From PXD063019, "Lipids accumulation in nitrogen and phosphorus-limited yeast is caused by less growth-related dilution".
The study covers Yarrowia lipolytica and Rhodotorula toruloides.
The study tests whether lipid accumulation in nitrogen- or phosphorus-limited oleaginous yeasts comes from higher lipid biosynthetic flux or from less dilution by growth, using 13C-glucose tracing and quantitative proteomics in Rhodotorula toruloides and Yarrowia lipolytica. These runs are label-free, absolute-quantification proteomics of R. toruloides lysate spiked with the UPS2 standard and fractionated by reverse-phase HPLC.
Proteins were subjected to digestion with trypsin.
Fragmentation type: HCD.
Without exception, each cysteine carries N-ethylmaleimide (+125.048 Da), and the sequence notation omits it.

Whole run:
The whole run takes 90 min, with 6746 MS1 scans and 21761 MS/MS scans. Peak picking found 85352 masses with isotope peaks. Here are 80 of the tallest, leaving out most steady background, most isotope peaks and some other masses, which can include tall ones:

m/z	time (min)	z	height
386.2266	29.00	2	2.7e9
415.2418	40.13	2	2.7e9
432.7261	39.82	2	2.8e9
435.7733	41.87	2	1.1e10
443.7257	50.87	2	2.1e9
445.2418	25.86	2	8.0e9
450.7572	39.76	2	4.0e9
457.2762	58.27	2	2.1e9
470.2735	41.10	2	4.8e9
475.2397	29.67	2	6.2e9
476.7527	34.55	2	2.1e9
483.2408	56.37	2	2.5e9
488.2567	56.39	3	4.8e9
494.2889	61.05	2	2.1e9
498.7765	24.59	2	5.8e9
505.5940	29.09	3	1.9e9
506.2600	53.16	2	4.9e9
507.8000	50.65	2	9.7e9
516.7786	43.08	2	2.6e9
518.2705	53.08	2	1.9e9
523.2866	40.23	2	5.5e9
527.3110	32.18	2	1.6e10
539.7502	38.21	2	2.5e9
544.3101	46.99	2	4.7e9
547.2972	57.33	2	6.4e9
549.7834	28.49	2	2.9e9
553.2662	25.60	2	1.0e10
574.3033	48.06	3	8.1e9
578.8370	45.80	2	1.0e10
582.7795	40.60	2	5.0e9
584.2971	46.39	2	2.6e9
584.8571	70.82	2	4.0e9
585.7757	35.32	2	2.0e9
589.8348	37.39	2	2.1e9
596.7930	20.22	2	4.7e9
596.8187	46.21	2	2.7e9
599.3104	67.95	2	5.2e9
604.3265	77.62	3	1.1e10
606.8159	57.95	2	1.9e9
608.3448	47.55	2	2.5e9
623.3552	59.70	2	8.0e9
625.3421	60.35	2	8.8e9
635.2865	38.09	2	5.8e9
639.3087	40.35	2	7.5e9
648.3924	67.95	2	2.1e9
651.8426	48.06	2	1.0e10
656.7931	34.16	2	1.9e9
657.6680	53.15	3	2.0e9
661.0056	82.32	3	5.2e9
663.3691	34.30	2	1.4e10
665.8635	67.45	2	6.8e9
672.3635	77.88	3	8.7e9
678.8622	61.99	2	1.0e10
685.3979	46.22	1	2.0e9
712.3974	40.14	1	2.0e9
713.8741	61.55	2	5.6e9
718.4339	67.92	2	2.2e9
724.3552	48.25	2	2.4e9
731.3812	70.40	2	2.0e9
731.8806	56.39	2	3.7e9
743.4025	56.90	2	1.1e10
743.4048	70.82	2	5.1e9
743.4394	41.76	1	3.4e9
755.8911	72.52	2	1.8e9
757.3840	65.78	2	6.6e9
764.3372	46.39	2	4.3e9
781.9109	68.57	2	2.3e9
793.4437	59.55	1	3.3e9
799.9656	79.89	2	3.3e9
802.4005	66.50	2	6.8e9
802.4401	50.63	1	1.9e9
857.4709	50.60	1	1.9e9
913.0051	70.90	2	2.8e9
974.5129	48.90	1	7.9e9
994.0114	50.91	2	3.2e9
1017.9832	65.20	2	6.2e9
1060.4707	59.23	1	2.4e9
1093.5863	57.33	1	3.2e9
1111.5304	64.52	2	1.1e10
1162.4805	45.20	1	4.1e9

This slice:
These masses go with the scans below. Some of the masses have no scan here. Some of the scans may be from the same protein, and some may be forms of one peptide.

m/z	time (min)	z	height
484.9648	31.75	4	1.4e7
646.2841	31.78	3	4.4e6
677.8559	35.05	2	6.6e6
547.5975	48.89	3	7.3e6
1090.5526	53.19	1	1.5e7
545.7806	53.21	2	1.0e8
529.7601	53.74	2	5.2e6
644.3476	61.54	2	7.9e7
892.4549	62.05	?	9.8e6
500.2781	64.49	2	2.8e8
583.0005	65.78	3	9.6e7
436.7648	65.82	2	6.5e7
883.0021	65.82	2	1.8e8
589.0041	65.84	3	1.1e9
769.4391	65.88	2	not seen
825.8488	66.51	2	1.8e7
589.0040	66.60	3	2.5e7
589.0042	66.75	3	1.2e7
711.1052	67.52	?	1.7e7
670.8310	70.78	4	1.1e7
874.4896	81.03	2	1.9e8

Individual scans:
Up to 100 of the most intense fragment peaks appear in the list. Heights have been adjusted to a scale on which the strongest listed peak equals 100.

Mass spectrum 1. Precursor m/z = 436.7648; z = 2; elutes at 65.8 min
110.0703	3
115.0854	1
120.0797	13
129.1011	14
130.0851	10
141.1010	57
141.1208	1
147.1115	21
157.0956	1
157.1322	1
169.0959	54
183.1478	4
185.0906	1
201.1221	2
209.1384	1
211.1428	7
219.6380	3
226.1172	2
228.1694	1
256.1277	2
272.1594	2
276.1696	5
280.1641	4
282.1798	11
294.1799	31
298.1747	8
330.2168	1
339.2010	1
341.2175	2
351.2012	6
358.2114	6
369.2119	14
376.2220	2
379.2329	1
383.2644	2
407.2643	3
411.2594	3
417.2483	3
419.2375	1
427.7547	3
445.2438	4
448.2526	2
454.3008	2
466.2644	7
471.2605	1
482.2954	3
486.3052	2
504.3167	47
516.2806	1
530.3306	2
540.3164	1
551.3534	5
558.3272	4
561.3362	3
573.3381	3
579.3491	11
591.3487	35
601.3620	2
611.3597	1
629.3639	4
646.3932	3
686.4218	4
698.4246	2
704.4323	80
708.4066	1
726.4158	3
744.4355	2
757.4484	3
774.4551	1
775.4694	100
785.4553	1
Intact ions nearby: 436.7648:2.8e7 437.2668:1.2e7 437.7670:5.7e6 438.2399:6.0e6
Call: PALSPLFK
Est. probability: 99%
Close rivals: none close
Fragment assignments: immonium F at 120.0797; y(1)-H2O at 129.1011; y(1)-NH3 at 130.0851; a(2) at 141.1010; y(1) at 147.1115; internal-SP-CO at 157.0956; b(2) at 169.0959; internal-PL-CO at 183.1478; internal-SP at 185.0906; internal-LS at 201.1221; internal-PL at 211.1428; internal-ALS at 272.1594; y(2)-H2O at 276.1696; internal-LSP-H2O at 280.1641; b(3) at 282.1798; y(2) at 294.1799; internal-LSP at 298.1747; a(4) at 341.2175; b(4)-H2O at 351.2012; internal-PLF at 358.2114; b(4) at 369.2119; y(7)-H2O++ at 379.2329; y(3) at 407.2643; internal-LSPL at 411.2594; precursor-H2O++ at 427.7547; internal-SPLF at 445.2438; b(5)-H2O at 448.2526; b(5) at 466.2644; y(4)-H2O at 486.3052; y(4) at 504.3167; a(6) at 551.3534; b(6)-H2O at 561.3362; y(5)-H2O at 573.3381; b(6) at 579.3491; y(5) at 591.3487; y(6)-H2O at 686.4218; a(7) at 698.4246; y(6) at 704.4323; b(7)-H2O at 708.4066; b(7) at 726.4158; y(7) at 775.4694

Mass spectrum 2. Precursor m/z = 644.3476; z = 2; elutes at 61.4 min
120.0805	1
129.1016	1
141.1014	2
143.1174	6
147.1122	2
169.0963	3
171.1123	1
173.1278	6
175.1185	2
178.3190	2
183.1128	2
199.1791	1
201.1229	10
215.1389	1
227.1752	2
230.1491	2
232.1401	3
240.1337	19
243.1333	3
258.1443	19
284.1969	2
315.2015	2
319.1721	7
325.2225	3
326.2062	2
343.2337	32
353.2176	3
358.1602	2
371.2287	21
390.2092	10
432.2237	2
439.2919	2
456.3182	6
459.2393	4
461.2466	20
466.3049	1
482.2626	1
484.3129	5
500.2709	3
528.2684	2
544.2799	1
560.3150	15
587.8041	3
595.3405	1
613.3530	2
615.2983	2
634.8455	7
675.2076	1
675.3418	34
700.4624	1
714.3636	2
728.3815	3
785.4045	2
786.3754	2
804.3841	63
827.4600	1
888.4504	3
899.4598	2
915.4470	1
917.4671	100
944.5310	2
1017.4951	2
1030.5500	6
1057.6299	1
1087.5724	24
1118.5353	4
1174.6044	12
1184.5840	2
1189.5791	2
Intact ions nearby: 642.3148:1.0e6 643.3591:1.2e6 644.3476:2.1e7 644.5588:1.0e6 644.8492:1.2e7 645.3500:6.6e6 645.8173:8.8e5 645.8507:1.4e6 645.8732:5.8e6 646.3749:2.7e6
Call: LSGILEDVAASGR
Est. probability: 99%
Close rivals: none close
Fragment assignments: internal-GI-CO at 143.1174; internal-GI at 171.1123; a(2) at 173.1278; y(1) at 175.1185; b(2)-H2O at 183.1128; internal-IL-CO at 199.1791; b(2) at 201.1229; internal-LE-CO at 215.1389; internal-IL at 227.1752; a(3) at 230.1491; y(2) at 232.1401; b(3)-H2O at 240.1337; internal-LE at 243.1333; b(3) at 258.1443; internal-GIL at 284.1969; y(3) at 319.1721; a(4) at 343.2337; b(4)-H2O at 353.2176; internal-LED at 358.1602; b(4) at 371.2287; y(4) at 390.2092; a(5) at 456.3182; y(9)++ at 459.2393; y(5) at 461.2466; b(5)-H2O at 466.3049; b(5) at 484.3129; y(6) at 560.3150; y(12)++ at 587.8041; b(6)-H2O at 595.3405; b(6) at 613.3530; y(7) at 675.3418; b(7) at 728.3815; y(8)-H2O at 786.3754; y(8) at 804.3841; y(9)-H2O at 899.4598; y(9) at 917.4671; y(10) at 1030.5500; y(11) at 1087.5724; y(12) at 1174.6044

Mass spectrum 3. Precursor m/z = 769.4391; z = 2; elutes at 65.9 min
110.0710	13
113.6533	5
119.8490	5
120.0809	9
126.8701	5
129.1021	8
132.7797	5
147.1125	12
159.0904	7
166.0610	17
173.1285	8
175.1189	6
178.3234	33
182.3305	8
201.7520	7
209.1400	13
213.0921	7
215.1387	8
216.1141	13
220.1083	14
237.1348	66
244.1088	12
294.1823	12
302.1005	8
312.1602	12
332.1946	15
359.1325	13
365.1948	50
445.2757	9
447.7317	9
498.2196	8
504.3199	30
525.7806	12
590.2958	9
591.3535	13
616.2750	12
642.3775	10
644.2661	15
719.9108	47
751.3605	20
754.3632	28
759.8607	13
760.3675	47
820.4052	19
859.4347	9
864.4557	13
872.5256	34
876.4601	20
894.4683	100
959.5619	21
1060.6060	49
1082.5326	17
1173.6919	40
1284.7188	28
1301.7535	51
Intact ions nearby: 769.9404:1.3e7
Against scan 1, this peptide measures about 665.35 Da heavier. The peaks in common include scan 1's y(1), y(2), y(4) and y(5).
Call: VHQLTSPALSPLFK
Est. probability: 99%
Close rivals: none close
Fragment assignments: immonium H at 110.0710; immonium F at 120.0809; y(1)-H2O at 129.1021; y(1) at 147.1125; a(2) at 209.1400; internal-LT at 215.1387; b(2) at 237.1348; y(2) at 294.1823; b(3) at 365.1948; y(4) at 504.3199; y(5) at 591.3535; y(12)-H2O++ at 642.3775; y(13)++ at 719.9108; y(8) at 872.5256; y(9) at 959.5619; y(10) at 1060.6060; y(11) at 1173.6919; y(12)-NH3 at 1284.7188; y(12) at 1301.7535

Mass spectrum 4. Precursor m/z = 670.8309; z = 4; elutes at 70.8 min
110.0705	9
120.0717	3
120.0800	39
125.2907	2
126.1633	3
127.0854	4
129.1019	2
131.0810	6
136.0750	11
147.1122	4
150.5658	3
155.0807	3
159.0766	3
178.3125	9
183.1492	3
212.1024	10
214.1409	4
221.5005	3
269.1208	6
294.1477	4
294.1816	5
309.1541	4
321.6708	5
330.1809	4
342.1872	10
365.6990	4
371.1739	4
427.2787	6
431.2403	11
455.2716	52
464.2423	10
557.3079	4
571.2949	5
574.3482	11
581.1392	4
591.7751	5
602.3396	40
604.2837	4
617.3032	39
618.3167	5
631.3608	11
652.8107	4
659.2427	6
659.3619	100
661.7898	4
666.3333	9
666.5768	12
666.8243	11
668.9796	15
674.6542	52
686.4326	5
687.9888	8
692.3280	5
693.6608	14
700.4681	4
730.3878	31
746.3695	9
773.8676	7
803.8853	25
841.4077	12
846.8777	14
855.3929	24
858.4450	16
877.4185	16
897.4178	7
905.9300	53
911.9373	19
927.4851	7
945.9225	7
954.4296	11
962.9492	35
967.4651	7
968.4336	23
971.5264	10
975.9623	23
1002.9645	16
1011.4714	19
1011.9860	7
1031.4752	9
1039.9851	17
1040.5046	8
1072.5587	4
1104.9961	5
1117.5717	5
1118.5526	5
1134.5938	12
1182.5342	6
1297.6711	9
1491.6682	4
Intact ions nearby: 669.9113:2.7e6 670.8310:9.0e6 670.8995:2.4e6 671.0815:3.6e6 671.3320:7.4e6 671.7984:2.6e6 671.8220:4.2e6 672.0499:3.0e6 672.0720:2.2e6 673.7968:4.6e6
Call: RQGLFGPNGFDGHYYLQLGEHFK
Est. probability: 99%
Close rivals: none close
Fragment assignments: immonium H at 110.0705; immonium F at 120.0800; internal-GP-CO at 127.0854; y(1)-H2O at 129.1019; immonium Y at 136.0750; y(1) at 147.1122; internal-GP at 155.0807; internal-PN at 212.1024; y(2) at 294.1816; y(5)++ at 309.1541; b(6)-NH3++ at 321.6708; b(6)++ at 330.1809; b(3) at 342.1872; y(6)++ at 365.6990; a(4) at 427.2787; y(3) at 431.2403; b(4) at 455.2716; b(9)++ at 464.2423; a(5) at 574.3482; b(5) at 602.3396; y(15)+++ at 604.2837; y(5) at 617.3032; b(6) at 659.3619; precursor-H2O++++ at 666.3333; precursor-NH3++++ at 666.5768; precursor-NH3++++ 13C at 666.8243; y(17)+++ at 674.6542; b(13)++ at 692.3280; y(18)+++ at 693.6608; y(6) at 730.3878; y(12)++ at 746.3695; b(14)++ at 773.8676; y(13)++ at 803.8853; b(15)-NH3++ at 846.8777; b(15)++ at 855.3929; y(7) at 858.4450; y(14)++ at 877.4185; y(15)-NH3++ at 897.4178; y(15)++ at 905.9300; b(16)++ at 911.9373; b(9) at 927.4851; y(16)-NH3++ at 954.4296; y(16)++ at 962.9492; y(8) at 971.5264; b(17)++ at 975.9623; y(17)-NH3++ at 1002.9645; y(17)++ at 1011.4714; y(18)-NH3++ at 1031.4752; y(18)++ at 1039.9851; y(19)-NH3++ at 1104.9961; y(9)-NH3 at 1117.5717; y(9) at 1134.5938

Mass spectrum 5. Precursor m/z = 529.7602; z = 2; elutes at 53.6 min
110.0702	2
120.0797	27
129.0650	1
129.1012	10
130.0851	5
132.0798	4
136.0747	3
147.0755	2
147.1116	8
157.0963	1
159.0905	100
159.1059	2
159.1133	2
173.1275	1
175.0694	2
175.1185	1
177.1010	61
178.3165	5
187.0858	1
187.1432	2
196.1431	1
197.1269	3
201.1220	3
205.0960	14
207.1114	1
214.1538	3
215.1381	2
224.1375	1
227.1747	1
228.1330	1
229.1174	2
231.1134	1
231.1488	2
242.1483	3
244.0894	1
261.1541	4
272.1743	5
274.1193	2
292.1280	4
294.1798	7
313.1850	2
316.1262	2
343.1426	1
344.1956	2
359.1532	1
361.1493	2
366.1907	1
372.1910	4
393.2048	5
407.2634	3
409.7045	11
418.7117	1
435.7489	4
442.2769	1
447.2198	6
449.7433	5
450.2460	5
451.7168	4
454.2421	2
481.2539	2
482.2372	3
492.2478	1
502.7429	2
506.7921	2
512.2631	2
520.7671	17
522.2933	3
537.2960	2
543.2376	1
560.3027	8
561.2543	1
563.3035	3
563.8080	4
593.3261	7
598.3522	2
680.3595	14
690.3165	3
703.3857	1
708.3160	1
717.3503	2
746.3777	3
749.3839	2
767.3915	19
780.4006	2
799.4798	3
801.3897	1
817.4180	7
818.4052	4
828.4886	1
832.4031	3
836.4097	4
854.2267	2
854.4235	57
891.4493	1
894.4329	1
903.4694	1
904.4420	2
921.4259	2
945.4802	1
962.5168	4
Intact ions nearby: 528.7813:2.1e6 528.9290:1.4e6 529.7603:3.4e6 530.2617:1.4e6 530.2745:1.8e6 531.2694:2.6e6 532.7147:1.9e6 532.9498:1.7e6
Call: GFSSSGELFK
Est. probability: 80%
Close rivals: GFSSSADLFK, probability 10%
Fragment assignments (first sequence): immonium F at 120.0797; y(1)-H2O at 129.1012; y(1)-NH3 at 130.0851; internal-SS-CO at 147.0755; y(1) at 147.1116; internal-SS at 175.0694; a(2) at 177.1010; b(2)-H2O at 187.0858; b(2) at 205.0960; b(3)-H2O at 274.1193; b(3) at 292.1280; y(2) at 294.1798; b(4)-H2O at 361.1493; y(3) at 407.2634; y(8)-H2O++ at 418.7117; internal-GELF at 447.2198; y(9)-H2O++ at 492.2478; y(5) at 593.3261; y(6) at 680.3595; y(7)-H2O at 749.3839; y(7) at 767.3915; y(8)-H2O at 836.4097; y(8) at 854.4235

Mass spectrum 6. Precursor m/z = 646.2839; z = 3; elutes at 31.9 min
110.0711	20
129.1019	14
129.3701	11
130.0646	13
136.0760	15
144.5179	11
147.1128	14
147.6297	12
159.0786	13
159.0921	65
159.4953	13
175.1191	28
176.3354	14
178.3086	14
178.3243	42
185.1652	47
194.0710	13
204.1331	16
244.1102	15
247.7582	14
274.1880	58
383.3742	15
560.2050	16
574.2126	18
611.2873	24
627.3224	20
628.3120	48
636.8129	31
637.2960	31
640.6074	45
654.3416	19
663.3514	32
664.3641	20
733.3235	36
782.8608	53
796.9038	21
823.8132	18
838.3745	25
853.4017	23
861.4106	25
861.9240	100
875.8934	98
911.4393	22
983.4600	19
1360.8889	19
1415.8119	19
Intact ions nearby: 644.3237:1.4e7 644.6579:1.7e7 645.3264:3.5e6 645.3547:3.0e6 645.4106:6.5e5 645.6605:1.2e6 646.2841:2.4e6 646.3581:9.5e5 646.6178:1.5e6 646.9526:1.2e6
Call: WGEVEDTHDVDHQDVR
Est. probability: 99%
Close rivals: none close
Fragment assignments: immonium H at 110.0711; immonium W at 159.0921; y(1) at 175.1191; b(2) at 244.1102; y(2) at 274.1880; y(10)++ at 611.2873; y(5)-NH3 at 637.2960; precursor-NH3+++ at 640.6074; y(5) at 654.3416; y(12)++ at 733.3235; y(13)++ at 782.8608; b(14)-NH3++ at 823.8132; y(14)-H2O++ at 838.3745; y(15)++ at 875.8934; y(8) at 983.4600

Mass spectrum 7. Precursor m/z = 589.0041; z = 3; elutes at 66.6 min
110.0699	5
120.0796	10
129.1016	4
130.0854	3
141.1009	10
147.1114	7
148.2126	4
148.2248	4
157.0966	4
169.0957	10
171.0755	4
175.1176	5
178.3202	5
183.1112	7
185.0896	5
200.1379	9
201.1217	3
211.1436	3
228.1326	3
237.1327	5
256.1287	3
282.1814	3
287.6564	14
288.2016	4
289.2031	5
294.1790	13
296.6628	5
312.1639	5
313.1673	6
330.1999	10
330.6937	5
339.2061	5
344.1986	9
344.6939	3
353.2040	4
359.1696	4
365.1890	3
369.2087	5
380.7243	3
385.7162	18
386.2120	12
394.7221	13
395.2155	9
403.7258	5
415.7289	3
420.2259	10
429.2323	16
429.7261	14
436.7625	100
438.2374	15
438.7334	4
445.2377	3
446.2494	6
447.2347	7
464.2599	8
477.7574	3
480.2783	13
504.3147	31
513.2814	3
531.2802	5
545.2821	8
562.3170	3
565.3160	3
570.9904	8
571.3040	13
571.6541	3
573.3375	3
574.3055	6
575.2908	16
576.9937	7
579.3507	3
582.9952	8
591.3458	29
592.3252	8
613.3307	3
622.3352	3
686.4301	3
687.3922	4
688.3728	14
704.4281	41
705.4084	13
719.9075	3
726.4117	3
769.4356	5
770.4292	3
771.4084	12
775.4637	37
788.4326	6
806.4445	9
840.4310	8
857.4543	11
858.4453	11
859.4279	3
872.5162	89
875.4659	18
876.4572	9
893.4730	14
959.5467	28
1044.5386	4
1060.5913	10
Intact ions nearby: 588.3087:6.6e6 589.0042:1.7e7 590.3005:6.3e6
Against scan 3, the neutral mass is about 227.13 Da heavier. Shared peaks include that scan's y(1), y(2), y(4), y(5), y(8), y(9), y(10) and y(13)++. Shifted by that mass: that scan's b(2) to 464.2599 (b(4) here), b(3) to 592.3252 (b(5) here).
Call: QVVHQLTSPALSPLFK
Est. probability: 99%
Close rivals: none close
Fragment assignments: immonium H at 110.0699; immonium F at 120.0796; y(1)-H2O at 129.1016; y(1)-NH3 at 130.0854; internal-PA-CO at 141.1009; y(1) at 147.1114; internal-SP-CO at 157.0966; internal-PA at 169.0957; internal-LS-H2O at 183.1112; internal-SP at 185.0896; a(2) at 200.1379; internal-LS at 201.1217; internal-PL at 211.1436; b(2) at 228.1326; internal-VH at 237.1327; internal-SPA at 256.1287; internal-PAL at 282.1814; b(5)-H2O++ at 287.6564; y(2) at 294.1790; b(5)++ at 296.6628; b(6)-H2O++ at 344.1986; b(6)-NH3++ at 344.6939; b(6)++ at 353.2040; internal-VHQ at 365.1890; internal-SPAL at 369.2087; b(7)-H2O++ at 394.7221; b(7)-NH3++ at 395.2155; b(7)++ at 403.7258; y(8)++ at 436.7625; b(8)-H2O++ at 438.2374; b(8)-NH3++ at 438.7334; internal-SPLF at 445.2377; b(4)-H2O at 446.2494; b(4)-NH3 at 447.2347; b(4) at 464.2599; y(9)++ at 480.2783; y(4) at 504.3147; b(10)++ at 531.2802; y(5)-H2O at 573.3375; b(5)-H2O at 574.3055; b(5)-NH3 at 575.2908; precursor-H2O+++ at 582.9952; y(5) at 591.3458; b(5) at 592.3252; b(12)-H2O++ at 622.3352; b(6)-H2O at 687.3922; b(6)-NH3 at 688.3728; y(6) at 704.4281; b(6) at 705.4084; y(13)++ at 719.9075; y(14)++ at 769.4356; y(7) at 775.4637; b(7)-H2O at 788.4326; b(7) at 806.4445; y(8) at 872.5162; b(8)-H2O at 875.4659; b(8)-NH3 at 876.4572; b(8) at 893.4730; y(9) at 959.5467; b(10)-NH3 at 1044.5386; y(10) at 1060.5913

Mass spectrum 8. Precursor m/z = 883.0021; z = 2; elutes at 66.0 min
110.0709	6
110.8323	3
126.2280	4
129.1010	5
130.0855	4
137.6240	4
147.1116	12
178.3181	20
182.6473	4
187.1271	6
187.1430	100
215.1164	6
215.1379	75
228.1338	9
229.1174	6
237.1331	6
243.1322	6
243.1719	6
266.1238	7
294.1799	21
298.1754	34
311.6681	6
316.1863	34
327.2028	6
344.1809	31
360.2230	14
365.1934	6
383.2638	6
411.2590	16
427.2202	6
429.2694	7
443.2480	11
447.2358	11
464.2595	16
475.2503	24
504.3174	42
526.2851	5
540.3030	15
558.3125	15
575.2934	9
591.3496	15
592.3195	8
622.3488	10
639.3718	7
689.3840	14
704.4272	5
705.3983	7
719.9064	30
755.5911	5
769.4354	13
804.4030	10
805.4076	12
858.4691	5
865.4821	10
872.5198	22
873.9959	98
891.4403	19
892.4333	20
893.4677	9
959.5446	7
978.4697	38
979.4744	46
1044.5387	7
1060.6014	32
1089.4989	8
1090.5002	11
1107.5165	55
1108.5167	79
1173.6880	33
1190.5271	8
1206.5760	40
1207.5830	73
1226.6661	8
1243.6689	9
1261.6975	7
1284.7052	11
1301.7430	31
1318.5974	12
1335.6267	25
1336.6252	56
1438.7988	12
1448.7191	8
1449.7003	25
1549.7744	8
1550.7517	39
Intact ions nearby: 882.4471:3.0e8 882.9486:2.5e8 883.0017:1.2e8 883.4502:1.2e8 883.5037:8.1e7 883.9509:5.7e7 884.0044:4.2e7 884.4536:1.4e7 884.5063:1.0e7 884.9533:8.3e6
The same neutral mass as scan 7, in a different charge state. Recurring here: that scan's y(4), y(5), y(6), y(8), y(9), y(10), y(13)++ and y(14)++.
Call: QVVHQLTSPALSPLFK
Est. probability: 99%
Close rivals: none close
Fragment assignments: immonium H at 110.0709; y(1)-H2O at 129.1010; y(1)-NH3 at 130.0855; y(1) at 147.1116; b(2) at 228.1338; y(2) at 294.1799; internal-LSP at 298.1754; b(3) at 327.2028; internal-VHQ at 365.1934; internal-LSPL at 411.2590; b(4)-NH3 at 447.2358; b(4) at 464.2595; y(4) at 504.3174; b(5)-NH3 at 575.2934; y(5) at 591.3496; b(5) at 592.3195; b(12)-H2O++ at 622.3488; y(6) at 704.4272; b(6) at 705.3983; y(13)++ at 719.9064; y(14)++ at 769.4354; a(8) at 865.4821; y(8) at 872.5198; precursor-H2O++ at 873.9959; b(8) at 893.4677; y(9) at 959.5446; b(10)-NH3 at 1044.5387; y(10) at 1060.6014; y(11) at 1173.6880; b(12)-H2O at 1243.6689; b(12) at 1261.6975; y(12)-NH3 at 1284.7052; y(12) at 1301.7430; y(13) at 1438.7988

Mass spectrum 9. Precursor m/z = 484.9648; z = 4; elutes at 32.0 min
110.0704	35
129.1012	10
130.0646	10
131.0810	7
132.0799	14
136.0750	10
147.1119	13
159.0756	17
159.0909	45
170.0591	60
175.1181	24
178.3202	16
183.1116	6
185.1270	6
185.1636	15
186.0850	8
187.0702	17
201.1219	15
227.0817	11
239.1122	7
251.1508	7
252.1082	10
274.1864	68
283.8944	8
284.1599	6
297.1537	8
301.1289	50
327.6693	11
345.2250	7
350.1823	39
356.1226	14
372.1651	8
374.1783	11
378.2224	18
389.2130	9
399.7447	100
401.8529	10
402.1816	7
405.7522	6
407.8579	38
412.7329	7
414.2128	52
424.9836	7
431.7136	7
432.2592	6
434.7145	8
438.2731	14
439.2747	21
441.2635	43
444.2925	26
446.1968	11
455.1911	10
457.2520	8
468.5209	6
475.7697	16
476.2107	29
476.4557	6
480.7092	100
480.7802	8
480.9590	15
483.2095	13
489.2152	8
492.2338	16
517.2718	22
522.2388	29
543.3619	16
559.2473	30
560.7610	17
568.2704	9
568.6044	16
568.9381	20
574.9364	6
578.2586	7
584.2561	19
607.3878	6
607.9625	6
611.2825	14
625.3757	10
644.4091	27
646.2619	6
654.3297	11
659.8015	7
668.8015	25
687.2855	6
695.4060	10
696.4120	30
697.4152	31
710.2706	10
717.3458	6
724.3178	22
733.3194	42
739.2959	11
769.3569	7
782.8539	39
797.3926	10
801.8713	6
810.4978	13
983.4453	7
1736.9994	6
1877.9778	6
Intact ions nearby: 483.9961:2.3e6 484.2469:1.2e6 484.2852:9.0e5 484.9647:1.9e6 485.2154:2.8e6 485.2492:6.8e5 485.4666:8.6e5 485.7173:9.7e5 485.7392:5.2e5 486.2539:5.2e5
The same neutral mass as scan 6, at another charge and at about the same time. The peaks in common include that scan's y(1), y(2), y(5), y(8), y(10)++, y(12)++ and y(13)++.
Call: WGEVEDTHDVDHQDVR
Est. probability: 99%
Close rivals: none close
Fragment assignments: immonium H at 110.0704; immonium W at 159.0909; y(1) at 175.1181; y(2) at 274.1864; y(5)++ at 327.6693; y(9)+++ at 374.1783; y(3) at 389.2130; y(10)+++ at 407.8579; y(7)++ at 434.7145; y(11)+++ at 446.1968; precursor-NH3++++ at 480.7092; precursor-NH3++++ 13C at 480.9590; y(12)+++ at 489.2152; y(8)++ at 492.2338; y(4) at 517.2718; y(13)+++ at 522.2388; y(9)++ at 560.7610; y(15)+++ at 584.2561; y(10)++ at 611.2825; y(5) at 654.3297; y(11)-H2O++ at 659.8015; y(11)++ at 668.8015; y(12)-H2O++ at 724.3178; y(12)++ at 733.3194; y(6) at 769.3569; y(13)++ at 782.8539; y(8) at 983.4453

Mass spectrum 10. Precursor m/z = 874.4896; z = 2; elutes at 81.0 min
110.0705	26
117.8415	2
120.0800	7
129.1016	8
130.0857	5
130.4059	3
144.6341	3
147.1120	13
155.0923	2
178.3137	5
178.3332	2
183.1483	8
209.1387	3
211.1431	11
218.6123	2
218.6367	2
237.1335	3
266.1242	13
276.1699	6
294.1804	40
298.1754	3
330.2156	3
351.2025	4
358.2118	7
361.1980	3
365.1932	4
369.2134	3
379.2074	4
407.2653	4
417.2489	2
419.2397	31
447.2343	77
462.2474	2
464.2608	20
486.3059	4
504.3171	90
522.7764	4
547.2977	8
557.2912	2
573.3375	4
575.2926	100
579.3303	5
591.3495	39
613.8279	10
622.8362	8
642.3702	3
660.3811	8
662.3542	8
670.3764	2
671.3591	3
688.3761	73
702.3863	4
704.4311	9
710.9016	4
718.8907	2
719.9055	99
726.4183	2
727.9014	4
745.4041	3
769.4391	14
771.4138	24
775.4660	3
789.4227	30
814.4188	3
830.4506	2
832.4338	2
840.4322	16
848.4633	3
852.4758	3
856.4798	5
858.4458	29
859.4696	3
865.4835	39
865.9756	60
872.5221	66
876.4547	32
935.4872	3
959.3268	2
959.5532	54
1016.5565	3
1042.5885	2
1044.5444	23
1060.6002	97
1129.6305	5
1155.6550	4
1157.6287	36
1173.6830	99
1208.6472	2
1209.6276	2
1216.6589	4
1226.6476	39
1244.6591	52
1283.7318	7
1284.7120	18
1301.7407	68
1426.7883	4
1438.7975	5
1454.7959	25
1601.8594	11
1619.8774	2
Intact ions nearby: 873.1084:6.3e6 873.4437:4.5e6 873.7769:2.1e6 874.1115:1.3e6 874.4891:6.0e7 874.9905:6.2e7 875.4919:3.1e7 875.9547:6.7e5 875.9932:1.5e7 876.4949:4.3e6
Compared with scan 8, the neutral mass is about 17.03 Da lighter. The peaks in common include that scan's y(8), y(9), y(10), y(11), y(12), y(13), y(13)++ and y(14)++. Shifted by that mass: scan 8's b(4) to 447.2343, b(5) to 575.2926, b(6) to 688.3761, b(8) to 876.4547, b(12) to 1244.6591.
Call: [Gln->pyro-Glu]-QVVHQLTSPALSPLFK
Est. probability: 99%
Close rivals: none close
Fragment assignments: immonium H at 110.0705; immonium F at 120.0800; y(1)-H2O at 129.1016; y(1)-NH3 at 130.0857; y(1) at 147.1120; internal-PL-CO at 183.1483; internal-VH-CO at 209.1387; internal-PL at 211.1431; internal-VH at 237.1335; internal-HQ at 266.1242; y(2)-H2O at 276.1699; y(2) at 294.1804; internal-LSP at 298.1754; internal-PLF at 358.2118; internal-VHQ at 365.1932; internal-SPAL at 369.2134; internal-HQL at 379.2074; y(3) at 407.2653; a(4) at 419.2397; b(4) at 447.2343; internal-VVHQ at 464.2608; y(4)-H2O at 486.3059; y(4) at 504.3171; b(10)++ at 522.7764; a(5) at 547.2977; y(5)-H2O at 573.3375; b(5) at 575.2926; y(5) at 591.3495; b(12)-H2O++ at 613.8279; b(12)++ at 622.8362; y(12)-H2O++ at 642.3702; a(6) at 660.3811; b(13)-H2O++ at 662.3542; b(13)++ at 671.3591; b(6) at 688.3761; y(6) at 704.4311; y(13)-H2O++ at 710.9016; b(14)-H2O++ at 718.8907; y(13)++ at 719.9055; b(14)++ at 727.9014; y(14)++ at 769.4391; b(7)-H2O at 771.4138; y(7) at 775.4660; b(7) at 789.4227; a(8) at 848.4633; b(8)-H2O at 858.4458; precursor-H2O++ at 865.4835; precursor-NH3++ at 865.9756; y(8) at 872.5221; b(8) at 876.4547; y(9) at 959.5532; a(10) at 1016.5565; y(10)-H2O at 1042.5885; b(10) at 1044.5444; y(10) at 1060.6002; a(11) at 1129.6305; b(11) at 1157.6287; y(11) at 1173.6830; a(12) at 1216.6589; b(12)-H2O at 1226.6476; b(12) at 1244.6591; y(12)-H2O at 1283.7318; y(12)-NH3 at 1284.7120; y(12) at 1301.7407; y(13) at 1438.7975; b(14) at 1454.7959; b(15) at 1601.8594

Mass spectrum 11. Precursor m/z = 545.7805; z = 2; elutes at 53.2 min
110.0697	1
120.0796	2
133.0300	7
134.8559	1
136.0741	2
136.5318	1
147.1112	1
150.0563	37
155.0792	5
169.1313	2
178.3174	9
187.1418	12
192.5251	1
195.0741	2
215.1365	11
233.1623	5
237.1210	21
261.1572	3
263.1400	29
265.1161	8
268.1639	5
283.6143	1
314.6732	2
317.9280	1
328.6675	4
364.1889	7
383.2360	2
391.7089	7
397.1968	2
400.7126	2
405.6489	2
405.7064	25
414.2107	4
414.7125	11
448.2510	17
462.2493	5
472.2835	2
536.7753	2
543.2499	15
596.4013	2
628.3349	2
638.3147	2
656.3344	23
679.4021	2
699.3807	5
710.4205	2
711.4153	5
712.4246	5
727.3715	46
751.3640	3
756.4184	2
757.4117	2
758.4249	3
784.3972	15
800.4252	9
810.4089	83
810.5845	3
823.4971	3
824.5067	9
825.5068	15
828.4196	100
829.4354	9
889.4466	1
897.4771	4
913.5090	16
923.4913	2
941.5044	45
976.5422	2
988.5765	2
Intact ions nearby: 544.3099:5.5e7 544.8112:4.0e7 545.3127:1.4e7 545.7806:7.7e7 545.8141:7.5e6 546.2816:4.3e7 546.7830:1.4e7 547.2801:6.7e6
Call: RQEELATLM
Est. probability: 99%
Close rivals: none close
Fragment assignments: y(1) at 150.0563; internal-TL-CO at 187.1418; internal-TL at 215.1365; y(2) at 263.1400; b(5)++ at 328.6675; y(3) at 364.1889; b(7)-H2O++ at 405.7064; b(3) at 414.2107; b(7)++ at 414.7125; b(8)-H2O++ at 462.2493; precursor-H2O++ at 536.7753; b(4) at 543.2499; a(5) at 628.3349; b(5) at 656.3344; a(6) at 699.3807; b(6) at 727.3715; a(7) at 800.4252; b(7)-H2O at 810.4089; b(7) at 828.4196; a(8) at 913.5090; b(8)-H2O at 923.4913; b(8) at 941.5044

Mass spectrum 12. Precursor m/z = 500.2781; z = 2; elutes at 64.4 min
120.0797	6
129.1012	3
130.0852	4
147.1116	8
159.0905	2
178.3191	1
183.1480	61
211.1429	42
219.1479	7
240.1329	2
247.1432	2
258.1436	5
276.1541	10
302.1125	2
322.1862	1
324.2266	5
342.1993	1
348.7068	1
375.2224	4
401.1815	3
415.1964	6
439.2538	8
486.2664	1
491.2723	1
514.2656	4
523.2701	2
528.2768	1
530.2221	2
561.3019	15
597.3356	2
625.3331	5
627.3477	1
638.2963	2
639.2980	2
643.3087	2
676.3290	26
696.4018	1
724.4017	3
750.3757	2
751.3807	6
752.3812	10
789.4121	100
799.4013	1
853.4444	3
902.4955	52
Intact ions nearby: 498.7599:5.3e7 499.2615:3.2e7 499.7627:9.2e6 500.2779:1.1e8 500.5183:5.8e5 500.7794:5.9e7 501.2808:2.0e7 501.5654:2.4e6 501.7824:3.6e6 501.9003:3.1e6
Call: PLIDWVEK
Est. probability: 99%
Close rivals: none close
Fragment assignments: y(1)-H2O at 129.1012; y(1)-NH3 at 130.0852; y(1) at 147.1116; immonium W at 159.0905; a(2) at 183.1480; b(2) at 211.1429; y(2)-H2O at 258.1436; y(2) at 276.1541; internal-DW at 302.1125; b(3) at 324.2266; internal-LID at 342.1993; y(3) at 375.2224; internal-DWV at 401.1815; internal-IDW at 415.1964; b(4) at 439.2538; precursor-H2O++ at 491.2723; internal-IDWV at 514.2656; internal-LIDW at 528.2768; internal-DWVE at 530.2221; y(4) at 561.3019; a(5) at 597.3356; b(5) at 625.3331; y(5) at 676.3290; a(6) at 696.4018; b(6) at 724.4017; y(6) at 789.4121; b(7) at 853.4444; y(7) at 902.4955

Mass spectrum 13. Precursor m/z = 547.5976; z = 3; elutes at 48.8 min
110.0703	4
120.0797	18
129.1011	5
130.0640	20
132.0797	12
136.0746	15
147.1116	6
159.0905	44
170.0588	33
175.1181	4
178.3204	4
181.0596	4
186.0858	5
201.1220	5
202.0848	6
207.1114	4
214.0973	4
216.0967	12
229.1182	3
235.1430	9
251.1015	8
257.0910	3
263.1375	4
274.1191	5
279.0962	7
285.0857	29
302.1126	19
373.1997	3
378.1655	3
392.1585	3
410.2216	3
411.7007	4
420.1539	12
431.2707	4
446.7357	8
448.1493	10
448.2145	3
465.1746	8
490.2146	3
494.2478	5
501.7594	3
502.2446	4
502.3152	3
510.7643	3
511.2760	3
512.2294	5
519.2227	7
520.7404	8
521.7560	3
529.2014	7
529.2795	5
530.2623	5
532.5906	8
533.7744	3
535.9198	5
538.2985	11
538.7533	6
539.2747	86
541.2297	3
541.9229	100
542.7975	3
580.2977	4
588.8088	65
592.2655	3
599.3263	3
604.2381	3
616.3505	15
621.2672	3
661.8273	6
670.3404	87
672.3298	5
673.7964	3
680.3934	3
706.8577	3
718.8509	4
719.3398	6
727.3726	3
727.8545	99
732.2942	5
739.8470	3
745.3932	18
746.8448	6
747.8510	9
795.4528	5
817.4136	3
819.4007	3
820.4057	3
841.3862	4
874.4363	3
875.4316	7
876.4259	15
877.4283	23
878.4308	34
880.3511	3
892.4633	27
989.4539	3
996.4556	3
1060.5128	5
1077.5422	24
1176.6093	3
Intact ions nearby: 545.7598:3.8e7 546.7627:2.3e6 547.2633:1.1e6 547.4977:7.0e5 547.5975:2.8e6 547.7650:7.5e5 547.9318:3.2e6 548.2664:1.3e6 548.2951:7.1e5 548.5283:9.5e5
Call: WDYVGQFENARQK
Est. probability: 99%
Close rivals: none close
Fragment assignments: immonium F at 120.0797; y(1)-H2O at 129.1011; immonium Y at 136.0746; y(1) at 147.1116; immonium W at 159.0905; internal-GQ at 186.0858; internal-YV-CO at 235.1430; internal-DY-CO at 251.1015; internal-YV at 263.1375; a(2) at 274.1191; internal-DY at 279.0962; b(2) at 302.1126; y(6)++ at 373.1997; internal-DYV at 378.1655; y(3) at 431.2707; y(7)++ at 446.7357; b(3) at 465.1746; y(8)-H2O++ at 501.7594; y(8)-NH3++ at 502.2446; y(4) at 502.3152; y(8)++ at 510.7643; internal-QFEN at 519.2227; y(9)++ at 539.2747; precursor-NH3+++ at 541.9229; y(10)-NH3++ at 580.2977; y(10)++ at 588.8088; y(5)-NH3 at 599.3263; y(5) at 616.3505; b(5) at 621.2672; y(11)-NH3++ at 661.8273; y(11)++ at 670.3404; y(12)-H2O++ at 718.8509; y(12)-NH3++ at 719.3398; y(12)++ at 727.8545; b(6)-NH3 at 732.2942; y(6) at 745.3932; y(7)-NH3 at 875.4316; y(7) at 892.4633; y(9)-NH3 at 1060.5128; y(9) at 1077.5422; y(10) at 1176.6093

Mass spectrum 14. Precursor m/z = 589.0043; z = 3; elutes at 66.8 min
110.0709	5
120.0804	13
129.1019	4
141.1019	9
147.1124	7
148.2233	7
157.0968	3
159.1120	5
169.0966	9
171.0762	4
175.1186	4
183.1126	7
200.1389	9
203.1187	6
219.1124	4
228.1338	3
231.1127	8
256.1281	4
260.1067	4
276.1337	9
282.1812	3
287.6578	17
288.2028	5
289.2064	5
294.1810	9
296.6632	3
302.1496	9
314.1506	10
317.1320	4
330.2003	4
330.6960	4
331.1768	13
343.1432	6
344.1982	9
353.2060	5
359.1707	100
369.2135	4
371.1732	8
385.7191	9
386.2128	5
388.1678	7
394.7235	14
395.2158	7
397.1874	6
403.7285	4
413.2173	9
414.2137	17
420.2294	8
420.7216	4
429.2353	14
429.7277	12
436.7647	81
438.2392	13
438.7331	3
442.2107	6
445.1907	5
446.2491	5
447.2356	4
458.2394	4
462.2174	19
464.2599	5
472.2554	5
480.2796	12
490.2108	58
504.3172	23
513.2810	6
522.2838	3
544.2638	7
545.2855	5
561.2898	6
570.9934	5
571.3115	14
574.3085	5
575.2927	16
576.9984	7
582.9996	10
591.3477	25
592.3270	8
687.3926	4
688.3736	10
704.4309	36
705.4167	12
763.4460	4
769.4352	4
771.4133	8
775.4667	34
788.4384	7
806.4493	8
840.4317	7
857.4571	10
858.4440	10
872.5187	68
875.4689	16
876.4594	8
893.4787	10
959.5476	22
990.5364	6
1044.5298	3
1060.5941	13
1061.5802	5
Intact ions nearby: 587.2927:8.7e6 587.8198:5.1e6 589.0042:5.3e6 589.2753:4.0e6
Same precursor as scan 7 and at about the same time. The peaks in common include scan 7's y(6), y(7), y(8), y(8)++, y(9), y(9)++, y(10) and y(14)++.
Call: QVVHQLTSPALSPLFK
Est. probability: 99%
Close rivals: none close
Fragment assignments: immonium H at 110.0709; immonium F at 120.0804; y(1)-H2O at 129.1019; internal-PA-CO at 141.1019; y(1) at 147.1124; internal-PA at 169.0966; a(2) at 200.1389; b(2) at 228.1338; internal-SPA at 256.1281; internal-PAL at 282.1812; b(5)-H2O++ at 287.6578; y(2) at 294.1810; b(5)++ at 296.6632; b(6)-H2O++ at 344.1982; b(6)++ at 353.2060; internal-SPAL at 369.2135; b(7)-H2O++ at 394.7235; b(7)-NH3++ at 395.2158; b(7)++ at 403.7285; y(8)++ at 436.7647; b(8)-H2O++ at 438.2392; b(8)-NH3++ at 438.7331; b(4)-H2O at 446.2491; b(4)-NH3 at 447.2356; b(4) at 464.2599; y(9)++ at 480.2796; y(4) at 504.3172; b(10)-H2O++ at 522.2838; b(5)-H2O at 574.3085; b(5)-NH3 at 575.2927; precursor-H2O+++ at 582.9996; y(5) at 591.3477; b(5) at 592.3270; b(6)-H2O at 687.3926; b(6)-NH3 at 688.3736; y(6) at 704.4309; y(14)++ at 769.4352; y(7) at 775.4667; b(7)-H2O at 788.4384; b(7) at 806.4493; y(8) at 872.5187; b(8)-H2O at 875.4689; b(8)-NH3 at 876.4594; b(8) at 893.4787; y(9) at 959.5476; b(9) at 990.5364; b(10)-NH3 at 1044.5298; y(10) at 1060.5941; b(10) at 1061.5802

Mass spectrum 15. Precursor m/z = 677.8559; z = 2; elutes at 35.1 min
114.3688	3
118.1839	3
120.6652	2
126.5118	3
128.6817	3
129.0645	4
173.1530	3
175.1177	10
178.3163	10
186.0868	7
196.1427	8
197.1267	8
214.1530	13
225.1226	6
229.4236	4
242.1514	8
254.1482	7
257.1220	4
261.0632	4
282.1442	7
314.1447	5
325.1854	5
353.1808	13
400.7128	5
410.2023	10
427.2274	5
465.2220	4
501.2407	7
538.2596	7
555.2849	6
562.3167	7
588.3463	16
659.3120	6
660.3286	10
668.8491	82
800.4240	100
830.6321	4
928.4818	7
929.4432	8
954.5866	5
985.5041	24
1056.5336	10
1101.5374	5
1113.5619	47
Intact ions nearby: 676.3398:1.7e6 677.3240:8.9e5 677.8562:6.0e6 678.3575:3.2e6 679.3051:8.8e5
Call: QLGAGQPDAQLTR
Est. probability: 99%
Close rivals: none close
Fragment assignments: internal-GA at 129.0645; y(1) at 175.1177; internal-GQ at 186.0868; a(2) at 214.1530; b(2)-NH3 at 225.1226; b(2) at 242.1514; internal-AGQ at 257.1220; b(3)-NH3 at 282.1442; internal-GAGQ at 314.1447; b(4)-NH3 at 353.1808; y(7)++ at 400.7128; b(5)-NH3 at 410.2023; b(5) at 427.2274; b(6)-NH3 at 538.2596; b(6) at 555.2849; y(5) at 588.3463; precursor-H2O++ at 668.8491; y(7) at 800.4240; y(8) at 928.4818; y(9) at 985.5041; y(10) at 1056.5336; y(11) at 1113.5619

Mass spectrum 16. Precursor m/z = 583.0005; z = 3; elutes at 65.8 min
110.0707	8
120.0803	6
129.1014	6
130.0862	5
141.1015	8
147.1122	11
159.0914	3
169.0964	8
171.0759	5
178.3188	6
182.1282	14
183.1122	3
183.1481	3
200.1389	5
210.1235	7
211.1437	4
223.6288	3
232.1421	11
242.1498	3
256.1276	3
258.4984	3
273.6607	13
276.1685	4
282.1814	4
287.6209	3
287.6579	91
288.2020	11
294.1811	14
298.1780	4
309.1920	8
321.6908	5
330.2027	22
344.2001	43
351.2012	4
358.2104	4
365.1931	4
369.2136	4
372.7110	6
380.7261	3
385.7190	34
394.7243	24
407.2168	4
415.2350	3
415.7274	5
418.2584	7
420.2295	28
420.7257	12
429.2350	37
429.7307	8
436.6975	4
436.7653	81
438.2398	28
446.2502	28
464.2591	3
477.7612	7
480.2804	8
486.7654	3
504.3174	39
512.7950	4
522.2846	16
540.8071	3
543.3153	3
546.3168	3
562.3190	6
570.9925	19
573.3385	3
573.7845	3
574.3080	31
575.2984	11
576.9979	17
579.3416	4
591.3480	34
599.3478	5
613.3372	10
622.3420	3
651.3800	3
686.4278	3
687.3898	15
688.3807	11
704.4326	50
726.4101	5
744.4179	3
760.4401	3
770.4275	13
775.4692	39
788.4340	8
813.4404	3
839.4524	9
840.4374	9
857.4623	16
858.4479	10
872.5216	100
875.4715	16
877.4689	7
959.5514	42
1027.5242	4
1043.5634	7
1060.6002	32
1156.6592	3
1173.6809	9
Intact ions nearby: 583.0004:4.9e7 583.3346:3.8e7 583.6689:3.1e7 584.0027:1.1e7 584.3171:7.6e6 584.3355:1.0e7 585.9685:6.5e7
Call: no reliable match

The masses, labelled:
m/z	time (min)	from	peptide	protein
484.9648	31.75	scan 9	WGEVEDTHDVDHQDVR	ATP synthase mitochondrial F1 complex assembly factor 2 (A0A2T0A6U4)
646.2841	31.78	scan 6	WGEVEDTHDVDHQDVR	ATP synthase mitochondrial F1 complex assembly factor 2 (A0A2T0A6U4)
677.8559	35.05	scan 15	QLGAGQPDAQLTR	Ubiquitin carboxyl-terminal hydrolase (A0A061BF51)
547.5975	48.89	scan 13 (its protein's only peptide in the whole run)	WDYVGQFENARQK	Nicotinate phosphoribosyltransferase (A0A0K3CKI7) (rests on one peptide)
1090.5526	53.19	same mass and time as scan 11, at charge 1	RQEELATLM	Ubiquitin carboxyl-terminal hydrolase (A0A061BF51)
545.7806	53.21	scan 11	RQEELATLM	Ubiquitin carboxyl-terminal hydrolase (A0A061BF51)
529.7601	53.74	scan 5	GFSSSGELFK (uncertain)	-
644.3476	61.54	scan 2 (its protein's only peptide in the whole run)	LSGILEDVAASGR	Mediator of RNA polymerase II transcription subunit 17 (A0A0K3CJ87) (rests on one peptide)
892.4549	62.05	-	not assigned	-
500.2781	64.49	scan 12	PLIDWVEK	ATP synthase mitochondrial F1 complex assembly factor 2 (A0A2T0A6U4)
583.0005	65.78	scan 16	not assigned	-
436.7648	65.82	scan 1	PALSPLFK	Homoserine dehydrogenase (A0A0K3CD65)
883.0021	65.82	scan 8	QVVHQLTSPALSPLFK	Homoserine dehydrogenase (A0A0K3CD65)
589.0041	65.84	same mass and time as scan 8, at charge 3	QVVHQLTSPALSPLFK	Homoserine dehydrogenase (A0A0K3CD65)
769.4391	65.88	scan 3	VHQLTSPALSPLFK	Homoserine dehydrogenase (A0A0K3CD65)
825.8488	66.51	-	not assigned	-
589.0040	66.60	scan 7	QVVHQLTSPALSPLFK	Homoserine dehydrogenase (A0A0K3CD65)
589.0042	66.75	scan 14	QVVHQLTSPALSPLFK	Homoserine dehydrogenase (A0A0K3CD65)
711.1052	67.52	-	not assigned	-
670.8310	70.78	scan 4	RQGLFGPNGFDGHYYLQLGEHFK	Homoserine dehydrogenase (A0A0K3CD65)
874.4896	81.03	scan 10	[Gln->pyro-Glu]-QVVHQLTSPALSPLFK	Homoserine dehydrogenase (A0A0K3CD65)

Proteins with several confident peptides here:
- Scans 1, 3, 4, 7, 8, 10 and 14: 4 peptides of Homoserine dehydrogenase (FGENESH: predicted gene_2.156, A0A0K3CD65). These scans cover residues 102-124 and 153-168 of its 533 residues.
- Scans 6, 9 and 12: 2 peptides of ATP synthase mitochondrial F1 complex assembly factor 2 (AAT19DRAFT_15287, A0A2T0A6U4). These scans cover residues 162-169 and 250-265 of its 282 residues.
- Scans 11 and 15: 2 peptides of Ubiquitin carboxyl-terminal hydrolase (RHTO0S_19e00188g, A0A061BF51). These scans cover residues 138-150 and 422-430 of its 533 residues.